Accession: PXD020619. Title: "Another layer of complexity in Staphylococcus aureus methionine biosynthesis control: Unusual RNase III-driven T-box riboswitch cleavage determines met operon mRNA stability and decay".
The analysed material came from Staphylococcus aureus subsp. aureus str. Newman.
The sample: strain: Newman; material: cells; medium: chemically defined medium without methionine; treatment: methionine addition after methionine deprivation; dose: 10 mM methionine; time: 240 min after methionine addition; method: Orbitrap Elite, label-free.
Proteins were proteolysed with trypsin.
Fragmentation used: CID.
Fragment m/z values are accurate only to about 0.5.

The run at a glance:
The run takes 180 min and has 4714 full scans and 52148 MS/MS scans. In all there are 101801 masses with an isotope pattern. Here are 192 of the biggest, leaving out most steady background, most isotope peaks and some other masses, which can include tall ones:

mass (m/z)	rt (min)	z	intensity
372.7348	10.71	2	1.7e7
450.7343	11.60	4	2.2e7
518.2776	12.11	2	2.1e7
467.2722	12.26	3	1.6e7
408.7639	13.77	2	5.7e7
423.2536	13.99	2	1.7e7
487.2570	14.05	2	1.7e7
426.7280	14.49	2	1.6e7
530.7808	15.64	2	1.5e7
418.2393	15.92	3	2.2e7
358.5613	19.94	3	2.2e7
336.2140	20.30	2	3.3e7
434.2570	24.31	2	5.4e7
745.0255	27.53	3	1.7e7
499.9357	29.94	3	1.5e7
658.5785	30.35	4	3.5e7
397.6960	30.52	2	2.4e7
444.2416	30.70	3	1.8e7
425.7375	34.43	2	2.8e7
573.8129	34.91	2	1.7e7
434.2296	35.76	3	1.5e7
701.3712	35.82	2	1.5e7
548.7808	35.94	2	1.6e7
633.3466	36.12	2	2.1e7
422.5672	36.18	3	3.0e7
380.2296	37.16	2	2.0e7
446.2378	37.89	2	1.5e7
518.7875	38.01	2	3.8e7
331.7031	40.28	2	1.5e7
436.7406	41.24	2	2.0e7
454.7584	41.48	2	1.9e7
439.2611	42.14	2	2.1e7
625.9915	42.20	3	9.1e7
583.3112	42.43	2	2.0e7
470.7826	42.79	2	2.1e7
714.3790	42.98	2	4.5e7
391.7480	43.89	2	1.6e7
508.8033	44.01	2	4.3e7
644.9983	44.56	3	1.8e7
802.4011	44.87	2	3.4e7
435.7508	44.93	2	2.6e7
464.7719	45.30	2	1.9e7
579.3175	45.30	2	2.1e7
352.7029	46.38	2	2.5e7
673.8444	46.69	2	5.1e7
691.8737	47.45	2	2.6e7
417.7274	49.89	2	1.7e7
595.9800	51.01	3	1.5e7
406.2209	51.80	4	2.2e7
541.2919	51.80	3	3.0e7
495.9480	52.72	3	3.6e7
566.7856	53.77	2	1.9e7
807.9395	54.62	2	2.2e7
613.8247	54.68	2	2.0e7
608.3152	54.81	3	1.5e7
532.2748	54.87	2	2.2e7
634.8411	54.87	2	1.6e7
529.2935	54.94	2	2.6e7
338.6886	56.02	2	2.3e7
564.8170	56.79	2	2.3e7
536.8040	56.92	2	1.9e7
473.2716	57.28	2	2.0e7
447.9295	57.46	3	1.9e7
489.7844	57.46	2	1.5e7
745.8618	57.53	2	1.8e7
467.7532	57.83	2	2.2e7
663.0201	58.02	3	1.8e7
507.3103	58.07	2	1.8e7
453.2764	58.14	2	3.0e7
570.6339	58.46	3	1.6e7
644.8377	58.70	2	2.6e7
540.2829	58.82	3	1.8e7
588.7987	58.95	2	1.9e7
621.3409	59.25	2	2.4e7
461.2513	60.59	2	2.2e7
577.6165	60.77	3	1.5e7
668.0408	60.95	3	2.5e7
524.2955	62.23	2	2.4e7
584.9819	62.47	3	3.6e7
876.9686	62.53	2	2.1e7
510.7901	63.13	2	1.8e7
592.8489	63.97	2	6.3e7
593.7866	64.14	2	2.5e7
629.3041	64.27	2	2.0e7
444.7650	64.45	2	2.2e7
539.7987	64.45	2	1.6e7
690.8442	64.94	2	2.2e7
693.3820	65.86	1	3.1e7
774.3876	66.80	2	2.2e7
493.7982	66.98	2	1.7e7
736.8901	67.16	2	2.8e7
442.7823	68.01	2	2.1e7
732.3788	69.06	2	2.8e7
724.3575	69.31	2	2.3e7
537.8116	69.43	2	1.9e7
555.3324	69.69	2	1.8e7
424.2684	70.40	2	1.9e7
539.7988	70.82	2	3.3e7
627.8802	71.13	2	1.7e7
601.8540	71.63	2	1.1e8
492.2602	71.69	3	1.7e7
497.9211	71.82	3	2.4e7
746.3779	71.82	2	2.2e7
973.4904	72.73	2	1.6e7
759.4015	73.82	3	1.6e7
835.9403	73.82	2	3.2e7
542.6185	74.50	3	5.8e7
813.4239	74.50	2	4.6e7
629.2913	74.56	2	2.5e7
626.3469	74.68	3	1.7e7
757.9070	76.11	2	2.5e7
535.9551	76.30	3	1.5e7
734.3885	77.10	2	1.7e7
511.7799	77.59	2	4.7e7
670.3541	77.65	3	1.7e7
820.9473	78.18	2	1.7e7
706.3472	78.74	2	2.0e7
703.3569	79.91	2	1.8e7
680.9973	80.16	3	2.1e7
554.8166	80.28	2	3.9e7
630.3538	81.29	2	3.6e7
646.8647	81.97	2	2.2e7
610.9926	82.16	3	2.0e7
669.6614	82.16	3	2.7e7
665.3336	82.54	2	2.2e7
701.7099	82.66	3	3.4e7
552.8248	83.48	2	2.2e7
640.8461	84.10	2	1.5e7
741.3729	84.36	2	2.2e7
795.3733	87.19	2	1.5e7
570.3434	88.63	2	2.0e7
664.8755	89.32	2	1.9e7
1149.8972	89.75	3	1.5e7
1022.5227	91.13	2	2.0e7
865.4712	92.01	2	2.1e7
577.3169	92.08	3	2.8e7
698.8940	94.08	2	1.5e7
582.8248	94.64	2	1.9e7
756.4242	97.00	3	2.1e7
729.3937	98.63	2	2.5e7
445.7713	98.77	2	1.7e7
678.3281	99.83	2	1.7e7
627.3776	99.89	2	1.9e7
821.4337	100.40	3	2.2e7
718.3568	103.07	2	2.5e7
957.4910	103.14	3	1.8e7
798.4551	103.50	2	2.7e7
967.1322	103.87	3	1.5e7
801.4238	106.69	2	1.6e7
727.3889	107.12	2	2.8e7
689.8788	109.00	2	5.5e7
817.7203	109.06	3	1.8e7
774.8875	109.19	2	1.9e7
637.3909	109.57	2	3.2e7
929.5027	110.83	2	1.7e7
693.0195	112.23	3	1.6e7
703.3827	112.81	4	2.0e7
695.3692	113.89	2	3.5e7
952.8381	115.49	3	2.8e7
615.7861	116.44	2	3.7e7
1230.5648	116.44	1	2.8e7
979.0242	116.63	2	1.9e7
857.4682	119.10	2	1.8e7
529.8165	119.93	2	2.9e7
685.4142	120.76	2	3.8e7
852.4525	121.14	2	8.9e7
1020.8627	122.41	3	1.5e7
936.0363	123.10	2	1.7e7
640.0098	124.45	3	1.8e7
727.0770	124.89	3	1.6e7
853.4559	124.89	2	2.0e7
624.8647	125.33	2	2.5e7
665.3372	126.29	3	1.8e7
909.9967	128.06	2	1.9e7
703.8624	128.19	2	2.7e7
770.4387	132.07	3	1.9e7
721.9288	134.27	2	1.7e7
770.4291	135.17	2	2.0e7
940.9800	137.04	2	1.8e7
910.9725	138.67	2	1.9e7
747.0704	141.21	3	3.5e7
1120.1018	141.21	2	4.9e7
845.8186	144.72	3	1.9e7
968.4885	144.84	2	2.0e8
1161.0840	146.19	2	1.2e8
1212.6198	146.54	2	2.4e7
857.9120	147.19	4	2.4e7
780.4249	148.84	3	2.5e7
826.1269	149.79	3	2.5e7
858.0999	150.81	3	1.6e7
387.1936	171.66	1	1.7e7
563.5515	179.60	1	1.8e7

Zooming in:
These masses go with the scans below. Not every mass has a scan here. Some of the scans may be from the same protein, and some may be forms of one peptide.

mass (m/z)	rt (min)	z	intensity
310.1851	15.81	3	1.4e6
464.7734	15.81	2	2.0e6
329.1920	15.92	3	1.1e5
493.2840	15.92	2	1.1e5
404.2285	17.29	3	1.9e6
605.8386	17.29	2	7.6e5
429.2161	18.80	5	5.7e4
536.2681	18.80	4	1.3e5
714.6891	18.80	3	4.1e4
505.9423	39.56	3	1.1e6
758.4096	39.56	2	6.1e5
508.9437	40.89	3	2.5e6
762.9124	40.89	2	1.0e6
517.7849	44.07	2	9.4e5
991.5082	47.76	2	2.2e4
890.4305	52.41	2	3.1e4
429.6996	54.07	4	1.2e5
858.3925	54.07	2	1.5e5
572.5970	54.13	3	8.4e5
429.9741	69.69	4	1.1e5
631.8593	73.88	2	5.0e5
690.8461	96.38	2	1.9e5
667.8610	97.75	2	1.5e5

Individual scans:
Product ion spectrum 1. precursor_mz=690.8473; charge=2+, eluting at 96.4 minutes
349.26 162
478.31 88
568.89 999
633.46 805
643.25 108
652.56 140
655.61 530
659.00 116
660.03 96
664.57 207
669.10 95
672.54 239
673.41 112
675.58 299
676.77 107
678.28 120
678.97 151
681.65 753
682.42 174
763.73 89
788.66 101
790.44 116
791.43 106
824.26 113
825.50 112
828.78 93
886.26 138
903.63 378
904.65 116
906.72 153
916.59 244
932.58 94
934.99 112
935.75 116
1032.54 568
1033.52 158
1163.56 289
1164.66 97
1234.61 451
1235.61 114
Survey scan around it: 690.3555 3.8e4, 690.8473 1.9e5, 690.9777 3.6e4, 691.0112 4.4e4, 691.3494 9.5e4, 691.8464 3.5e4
Best candidate: DELREFIEMAK
Confidence: 99%
Ions assigned:
349.26  y3
478.31  y4
568.89  y9^2
633.46  y10^2
643.25  b5
681.65  p-H2O^2
790.44  b6
903.63  b7
904.65  b7 iso1
1032.54  b8
1033.52  b8 iso1
1163.56  b9
1164.66  b9 iso1
1234.61  b10
1235.61  b10 iso1

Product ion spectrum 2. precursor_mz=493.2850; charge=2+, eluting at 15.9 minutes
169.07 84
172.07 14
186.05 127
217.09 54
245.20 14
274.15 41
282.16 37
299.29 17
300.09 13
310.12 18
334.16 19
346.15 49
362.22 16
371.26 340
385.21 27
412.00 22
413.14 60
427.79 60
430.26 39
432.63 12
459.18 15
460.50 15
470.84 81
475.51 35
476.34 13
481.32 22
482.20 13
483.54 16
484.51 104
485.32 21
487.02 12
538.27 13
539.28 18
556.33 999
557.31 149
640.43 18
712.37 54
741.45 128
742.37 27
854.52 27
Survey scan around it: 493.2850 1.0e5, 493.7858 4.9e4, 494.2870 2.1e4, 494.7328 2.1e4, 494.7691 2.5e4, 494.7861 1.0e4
Best candidate: MLK[Carbamidomethyl]PIGNR
Confidence: 90%
Ions assigned:
217.09  a2
346.15  y3
371.26  y6^2
413.14  b3-NH3
427.79  y7^2
430.26  b3
484.51  p-H2O^2
556.33  y5
557.31  y5 iso1
640.43  b5
741.45  y6
742.37  y6 iso1
854.52  y7

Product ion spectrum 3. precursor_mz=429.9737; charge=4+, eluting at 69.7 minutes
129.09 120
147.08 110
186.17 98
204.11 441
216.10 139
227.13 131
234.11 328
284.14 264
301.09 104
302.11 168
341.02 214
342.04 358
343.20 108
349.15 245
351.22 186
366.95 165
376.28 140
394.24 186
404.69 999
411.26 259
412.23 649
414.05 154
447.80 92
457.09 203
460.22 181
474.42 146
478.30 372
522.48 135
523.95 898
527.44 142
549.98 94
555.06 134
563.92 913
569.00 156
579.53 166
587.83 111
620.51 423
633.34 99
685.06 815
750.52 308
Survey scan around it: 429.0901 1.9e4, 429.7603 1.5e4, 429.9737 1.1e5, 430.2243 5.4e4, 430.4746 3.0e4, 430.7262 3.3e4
Compared with scan 1, this peptide measures about 336.19 Da heavier. The peaks in common include that scan's y3, y4, y9^2 and y10^2.
Best candidate: HAKDELREFIEMAK
Confidence: 98%
Ions assigned:
129.09  y1-H2O
147.08  y1
342.04  y8^3
349.15  y3
414.05  b10^3
457.09  b11^3
460.22  y4-H2O
478.30  y4
527.44  y13^3
563.92  b9^2
569.00  y9^2
620.51  b10^2
633.34  y10^2
685.06  b11^2
750.52  b12^2

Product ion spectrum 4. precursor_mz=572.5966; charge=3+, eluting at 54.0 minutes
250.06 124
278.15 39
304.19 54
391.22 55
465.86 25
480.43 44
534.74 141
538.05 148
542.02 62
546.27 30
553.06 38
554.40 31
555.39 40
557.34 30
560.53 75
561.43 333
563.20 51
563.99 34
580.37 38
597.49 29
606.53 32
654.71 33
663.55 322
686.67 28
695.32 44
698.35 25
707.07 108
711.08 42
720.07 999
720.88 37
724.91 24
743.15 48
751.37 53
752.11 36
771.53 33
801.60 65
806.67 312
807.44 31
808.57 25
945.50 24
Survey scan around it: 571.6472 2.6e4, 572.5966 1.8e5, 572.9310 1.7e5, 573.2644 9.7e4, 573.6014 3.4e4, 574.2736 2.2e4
Best candidate: NYLNEHHIDFEER
Confidence: 99%
Ions assigned:
250.06  a2
278.15  b2
304.19  y2
391.22  b3
534.74  y12^3
542.02  y8^2
580.37  y4
606.53  y9^2
663.55  y10^2
695.32  y5
707.07  b11^2
720.07  y11^2
801.60  y12^2
945.50  y7

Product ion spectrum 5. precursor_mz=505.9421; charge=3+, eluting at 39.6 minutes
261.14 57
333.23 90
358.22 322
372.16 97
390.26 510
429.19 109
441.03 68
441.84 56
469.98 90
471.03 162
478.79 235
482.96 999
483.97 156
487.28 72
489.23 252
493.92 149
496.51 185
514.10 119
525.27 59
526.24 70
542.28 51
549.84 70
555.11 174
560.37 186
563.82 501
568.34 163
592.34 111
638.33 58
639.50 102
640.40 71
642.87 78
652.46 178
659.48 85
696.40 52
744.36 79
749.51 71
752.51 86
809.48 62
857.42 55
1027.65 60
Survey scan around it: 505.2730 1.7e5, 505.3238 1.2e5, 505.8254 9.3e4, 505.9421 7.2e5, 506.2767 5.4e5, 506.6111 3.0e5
Best candidate: EKSNEGVIVAVGTGR
Confidence: 99%
Ions assigned:
333.23  y3
390.26  y4
429.19  b8^2
469.98  b9-H2O^2
478.79  b9^2
489.23  y5
542.28  y6-H2O
555.11  b11-H2O^2
560.37  y6
563.82  b11^2
592.34  b12^2
642.87  b13^2
659.48  y7
744.36  b7
857.42  b8
1027.65  b10

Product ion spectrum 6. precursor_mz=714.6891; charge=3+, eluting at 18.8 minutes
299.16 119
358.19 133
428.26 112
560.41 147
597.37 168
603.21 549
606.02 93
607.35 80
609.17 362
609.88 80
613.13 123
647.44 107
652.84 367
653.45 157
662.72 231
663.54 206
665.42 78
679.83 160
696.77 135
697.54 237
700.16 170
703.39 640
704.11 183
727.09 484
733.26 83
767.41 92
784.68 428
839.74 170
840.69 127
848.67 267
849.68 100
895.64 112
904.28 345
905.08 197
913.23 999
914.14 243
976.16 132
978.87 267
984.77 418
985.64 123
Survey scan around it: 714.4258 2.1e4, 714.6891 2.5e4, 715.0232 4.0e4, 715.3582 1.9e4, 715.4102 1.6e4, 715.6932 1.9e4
Best candidate: WMEQDKNNNSKPLRPER
Confidence: 99%
Ions assigned:
606.02  y10^2
609.17  y15^3
652.84  y16^3
662.72  y11^2
727.09  y12^2
767.41  y6
784.68  y13^2
848.67  y14^2
895.64  y7
913.23  y15^2
978.87  y16^2
984.77  b16^2

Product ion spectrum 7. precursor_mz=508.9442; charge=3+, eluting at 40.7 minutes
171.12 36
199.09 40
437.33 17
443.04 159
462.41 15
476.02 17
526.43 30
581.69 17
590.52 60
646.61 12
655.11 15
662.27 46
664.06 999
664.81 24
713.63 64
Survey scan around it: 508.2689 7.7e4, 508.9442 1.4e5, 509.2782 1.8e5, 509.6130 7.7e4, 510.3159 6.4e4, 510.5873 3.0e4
Best candidate: VVFQQYAGTEVKR
Confidence: 90%
Ions assigned:
171.12  a2
199.09  b2
443.04  y11^3
526.43  y9^2
590.52  y10^2
664.06  y11^2
713.63  y12^2

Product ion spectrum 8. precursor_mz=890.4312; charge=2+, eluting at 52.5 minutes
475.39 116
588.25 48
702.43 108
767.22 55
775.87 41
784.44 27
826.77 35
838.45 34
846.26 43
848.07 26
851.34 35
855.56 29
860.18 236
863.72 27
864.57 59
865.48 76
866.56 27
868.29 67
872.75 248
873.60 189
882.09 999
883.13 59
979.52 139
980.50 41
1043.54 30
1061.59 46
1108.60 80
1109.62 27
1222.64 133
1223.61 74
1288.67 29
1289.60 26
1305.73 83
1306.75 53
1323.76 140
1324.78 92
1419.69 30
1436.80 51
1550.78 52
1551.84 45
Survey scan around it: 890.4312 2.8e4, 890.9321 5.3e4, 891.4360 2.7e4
Best candidate: TQNLTNENYNINDVK
Confidence: 99%
Ions assigned:
475.39  y4
702.43  y6
775.87  y13^2
784.44  b7-NH3
865.48  y7
866.56  y7 iso1
979.52  y8
980.50  y8 iso1
1061.59  b9-NH3
1108.60  y9
1109.62  y9 iso1
1222.64  y10
1223.61  y10 iso1
1288.67  b11-NH3
1289.60  b11-NH3 iso1
1305.73  b11
1323.76  y11
1324.78  y11 iso1
1419.69  b12
1436.80  y12
1550.78  y13
1551.84  y13 iso1

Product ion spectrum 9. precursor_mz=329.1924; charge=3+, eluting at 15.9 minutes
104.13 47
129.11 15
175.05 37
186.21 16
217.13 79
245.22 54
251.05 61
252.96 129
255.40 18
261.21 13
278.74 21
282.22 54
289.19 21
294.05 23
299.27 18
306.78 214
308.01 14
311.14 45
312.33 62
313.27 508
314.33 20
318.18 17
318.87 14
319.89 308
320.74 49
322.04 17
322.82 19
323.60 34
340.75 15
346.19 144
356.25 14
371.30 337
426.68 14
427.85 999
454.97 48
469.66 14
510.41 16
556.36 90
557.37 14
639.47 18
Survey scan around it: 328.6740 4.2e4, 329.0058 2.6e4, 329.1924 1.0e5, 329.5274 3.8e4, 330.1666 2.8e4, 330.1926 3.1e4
Same neutral mass as scan 2, in a different charge state and at about the same time. Shared peaks include that scan's y3, y5, y6^2 and y7^2.
Best candidate: MLK[Carbamidomethyl]PIGNR
Confidence: 90%
Ions assigned:
175.05  y1
217.13  a2
245.22  b2
278.74  y5^2
289.19  y2
346.19  y3
371.30  y6^2
427.85  y7^2
556.36  y5
557.37  y5 iso1

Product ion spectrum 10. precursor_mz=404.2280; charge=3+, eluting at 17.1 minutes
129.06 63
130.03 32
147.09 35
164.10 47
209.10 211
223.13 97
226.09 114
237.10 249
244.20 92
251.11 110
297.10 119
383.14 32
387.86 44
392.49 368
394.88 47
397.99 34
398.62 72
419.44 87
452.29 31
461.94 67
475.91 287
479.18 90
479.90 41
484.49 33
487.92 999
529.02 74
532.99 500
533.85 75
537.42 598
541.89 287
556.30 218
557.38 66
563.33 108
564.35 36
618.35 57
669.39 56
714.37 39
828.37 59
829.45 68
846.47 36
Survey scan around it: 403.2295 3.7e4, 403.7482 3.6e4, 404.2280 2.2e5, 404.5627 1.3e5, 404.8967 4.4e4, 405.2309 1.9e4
Best candidate: HVAERPFLNK
Confidence: 99%
Ions assigned:
129.06  y1-H2O
147.09  y1
209.10  a2
237.10  b2
244.20  y2-NH3
297.10  b5^2
387.86  y6^2
419.44  b7^2
452.29  y7^2
475.91  b8^2
479.18  y8-H2O^2 or y8-NH3^2
487.92  y8^2
532.99  b9^2
537.42  y9^2
618.35  y5

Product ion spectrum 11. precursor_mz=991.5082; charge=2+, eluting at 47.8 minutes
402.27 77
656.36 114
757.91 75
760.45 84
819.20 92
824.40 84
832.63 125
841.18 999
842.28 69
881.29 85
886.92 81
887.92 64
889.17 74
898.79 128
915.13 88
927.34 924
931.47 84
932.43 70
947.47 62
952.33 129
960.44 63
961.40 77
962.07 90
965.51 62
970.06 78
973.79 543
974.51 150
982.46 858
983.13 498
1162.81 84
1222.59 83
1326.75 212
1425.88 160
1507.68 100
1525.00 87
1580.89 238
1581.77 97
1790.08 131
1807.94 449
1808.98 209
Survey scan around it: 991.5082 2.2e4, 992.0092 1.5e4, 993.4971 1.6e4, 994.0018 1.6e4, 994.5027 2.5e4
Best candidate: EGDRVVFQQYAGTEVKR
Confidence: 99%
Ions assigned:
402.27  y3
656.36  b6
760.45  y7
841.18  y14^2
898.79  y15^2
927.34  y16^2
931.47  b8
982.46  p-H2O^2
1222.59  b10
1326.75  y11
1425.88  y12
1525.00  y13
1580.89  b14
1581.77  b14 iso1
1790.08  b16-H2O
1807.94  b16
1808.98  b16 iso1

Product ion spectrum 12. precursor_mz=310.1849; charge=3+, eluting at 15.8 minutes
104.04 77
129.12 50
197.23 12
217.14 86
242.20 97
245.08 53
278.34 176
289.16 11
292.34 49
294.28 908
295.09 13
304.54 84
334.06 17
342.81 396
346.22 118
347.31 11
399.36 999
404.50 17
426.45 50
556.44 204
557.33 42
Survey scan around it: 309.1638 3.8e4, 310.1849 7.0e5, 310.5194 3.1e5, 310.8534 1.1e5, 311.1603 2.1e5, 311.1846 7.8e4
Compared with scan 9, this peptide measures about 57.02 Da lighter. Shared peaks include scan 9's b2, y3 and y5. Moved by the same mass, divided by the ion's charge: scan 9's y6^2 to 342.81, y7^2 to 399.36.
Best candidate: MLKPIGNR
Confidence: 99%
Ions assigned:
217.14  a2
245.08  b2
292.34  b5^2
304.54  p-H2O^3
342.81  y6^2
346.22  y3
399.36  y7^2
556.44  y5
557.33  y5 iso1

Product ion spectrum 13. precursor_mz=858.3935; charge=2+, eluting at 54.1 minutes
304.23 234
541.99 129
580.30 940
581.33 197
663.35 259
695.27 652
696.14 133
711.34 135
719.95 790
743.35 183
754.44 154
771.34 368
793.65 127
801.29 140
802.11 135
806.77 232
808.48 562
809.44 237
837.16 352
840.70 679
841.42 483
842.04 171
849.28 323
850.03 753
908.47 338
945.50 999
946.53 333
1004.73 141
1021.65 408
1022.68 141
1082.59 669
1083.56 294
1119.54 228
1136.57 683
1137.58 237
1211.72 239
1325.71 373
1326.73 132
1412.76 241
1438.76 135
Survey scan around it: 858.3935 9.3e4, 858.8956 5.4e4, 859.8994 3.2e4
Same neutral mass as scan 4, at another charge and at about the same time. The peaks in common include scan 4's y2, y4, y5, y7, y8^2, y10^2, y11^2 and y12^2.
Best candidate: NYLNEHHIDFEER
Confidence: 99%
Ions assigned:
304.23  y2
541.99  y8^2
580.30  y4
581.33  y4 iso1
663.35  y10^2
695.27  y5
696.14  y5 iso1
719.95  y11^2
754.44  b6-NH3
771.34  b6
801.29  y12^2
808.48  y6
809.44  y6 iso1
849.28  p-H2O^2
908.47  b7
945.50  y7
946.53  y7 iso1
1021.65  b8
1022.68  b8 iso1
1082.59  y8
1083.56  y8 iso1
1119.54  b9-NH3
1136.57  b9
1137.58  b9 iso1
1211.72  y9
1325.71  y10
1326.73  y10 iso1
1412.76  b11
1438.76  y11

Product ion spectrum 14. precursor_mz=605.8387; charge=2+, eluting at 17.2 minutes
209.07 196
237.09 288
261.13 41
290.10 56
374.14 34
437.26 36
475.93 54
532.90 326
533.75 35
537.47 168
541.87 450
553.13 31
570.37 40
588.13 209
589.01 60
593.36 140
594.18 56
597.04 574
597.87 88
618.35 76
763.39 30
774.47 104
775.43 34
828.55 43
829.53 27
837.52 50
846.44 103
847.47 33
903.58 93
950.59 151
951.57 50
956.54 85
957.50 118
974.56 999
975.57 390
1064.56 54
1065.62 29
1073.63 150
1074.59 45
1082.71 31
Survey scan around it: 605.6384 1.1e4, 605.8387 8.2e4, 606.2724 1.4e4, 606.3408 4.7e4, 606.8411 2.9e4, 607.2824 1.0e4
The same neutral mass as scan 10, in a different charge state and at about the same time. Recurring here: that scan's b2, b8^2, b9^2, y5 and y9^2.
Best candidate: HVAERPFLNK
Confidence: 99%
Ions assigned:
209.07  a2
237.09  b2
261.13  y2
290.10  b3-H2O
374.14  y3
437.26  b4
475.93  b8^2
532.90  b9^2
537.47  y9^2
593.36  b5
594.18  b5 iso1
597.04  p-H2O^2
618.35  y5
774.47  y6
775.43  y6 iso1
837.52  b7
903.58  y7
950.59  b8
951.57  b8 iso1
956.54  y8-H2O
957.50  y8-NH3
974.56  y8
975.57  y8 iso1
1064.56  b9
1065.62  b9 iso1
1073.63  y9
1074.59  y9 iso1

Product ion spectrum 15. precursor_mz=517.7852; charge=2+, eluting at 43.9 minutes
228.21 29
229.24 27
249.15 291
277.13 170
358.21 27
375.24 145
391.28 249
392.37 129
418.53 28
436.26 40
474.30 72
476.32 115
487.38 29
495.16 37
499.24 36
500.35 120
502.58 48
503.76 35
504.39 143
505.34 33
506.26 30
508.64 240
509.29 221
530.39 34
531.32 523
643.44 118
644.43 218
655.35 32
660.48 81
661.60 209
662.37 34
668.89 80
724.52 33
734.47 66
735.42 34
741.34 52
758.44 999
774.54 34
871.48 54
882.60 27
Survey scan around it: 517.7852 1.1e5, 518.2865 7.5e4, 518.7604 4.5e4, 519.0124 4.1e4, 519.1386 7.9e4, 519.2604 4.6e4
Best candidate: YLNLGVNNK
Confidence: 50%
Other candidates: YLNIGVNNK (confidence 50%)
Ions assigned (first sequence):
249.15  a2
277.13  b2
358.21  y3-NH3
375.24  y3
391.28  b3
436.26  y8^2
474.30  y4
476.32  a4
487.38  b4-NH3
504.39  b4
505.34  b4 iso1
508.64  p-H2O^2
531.32  y5
643.44  b6-NH3
644.43  y6
660.48  b6
741.34  y7-NH3
758.44  y7
774.54  b7

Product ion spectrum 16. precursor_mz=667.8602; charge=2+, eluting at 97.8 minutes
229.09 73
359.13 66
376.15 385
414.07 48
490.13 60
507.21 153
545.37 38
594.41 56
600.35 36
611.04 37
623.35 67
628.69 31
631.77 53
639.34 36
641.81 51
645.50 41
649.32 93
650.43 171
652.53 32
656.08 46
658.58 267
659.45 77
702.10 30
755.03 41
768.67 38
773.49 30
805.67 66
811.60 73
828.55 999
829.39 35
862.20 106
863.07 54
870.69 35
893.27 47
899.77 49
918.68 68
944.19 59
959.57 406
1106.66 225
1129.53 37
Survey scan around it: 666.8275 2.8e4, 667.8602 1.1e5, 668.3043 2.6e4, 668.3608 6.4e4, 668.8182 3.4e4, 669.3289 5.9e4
Best candidate: NNFMPSVLTAIK
Confidence: 90%
Ions assigned:
229.09  b2
359.13  b3-NH3
376.15  b3
490.13  b4-NH3
507.21  b4
545.37  y5
611.04  y11^2
658.58  p-H2O^2
811.60  y8-NH3
828.55  y8
829.39  y8 iso1
959.57  y9
1106.66  y10

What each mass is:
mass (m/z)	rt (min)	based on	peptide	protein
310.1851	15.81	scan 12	MLKPIGNR	groES
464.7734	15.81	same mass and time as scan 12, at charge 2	MLKPIGNR	groES
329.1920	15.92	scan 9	MLK[Carbamidomethyl]PIGNR	groES
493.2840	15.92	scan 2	MLK[Carbamidomethyl]PIGNR	groES
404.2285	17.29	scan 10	HVAERPFLNK	poxB
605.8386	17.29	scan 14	HVAERPFLNK	poxB
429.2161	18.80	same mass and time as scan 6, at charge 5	WMEQDKNNNSKPLRPER	poxB
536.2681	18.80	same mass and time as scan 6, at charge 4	WMEQDKNNNSKPLRPER	poxB
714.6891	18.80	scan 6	WMEQDKNNNSKPLRPER	poxB
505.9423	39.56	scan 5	EKSNEGVIVAVGTGR	groES
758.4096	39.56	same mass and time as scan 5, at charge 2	EKSNEGVIVAVGTGR	groES
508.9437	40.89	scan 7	VVFQQYAGTEVKR	groES
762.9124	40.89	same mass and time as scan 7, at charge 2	VVFQQYAGTEVKR	groES
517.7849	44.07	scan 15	YLNLGVNNK (I or L uncertain)	poxB
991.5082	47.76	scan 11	EGDRVVFQQYAGTEVKR	groES
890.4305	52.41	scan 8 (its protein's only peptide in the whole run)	TQNLTNENYNINDVK	vraS (rests on one peptide)
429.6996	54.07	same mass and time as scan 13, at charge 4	NYLNEHHIDFEER	nrdH
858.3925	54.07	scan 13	NYLNEHHIDFEER	nrdH
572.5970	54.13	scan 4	NYLNEHHIDFEER	nrdH
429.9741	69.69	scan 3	HAKDELREFIEMAK	poxB
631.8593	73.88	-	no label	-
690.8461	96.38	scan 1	DELREFIEMAK	poxB
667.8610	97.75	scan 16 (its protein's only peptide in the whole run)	NNFMPSVLTAIK	Transcriptional regulator (A0A641A8J9) (rests on one peptide)

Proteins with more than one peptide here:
- Scans 1, 3, 6, 10, 14 and 15: 5 peptides of Pyruvate oxidase (poxB, A0A0H3KIX5). These scans cover residues 216-229, 328-337, 348-364 and 393-401 of its 579 residues.
- Scans 2, 5, 7, 9, 11 and 12: 4 peptides of Co-chaperonin GroES (groES, A6QIM8). These scans cover residues 1-8, 32-46 and 60-76 of its 94 residues.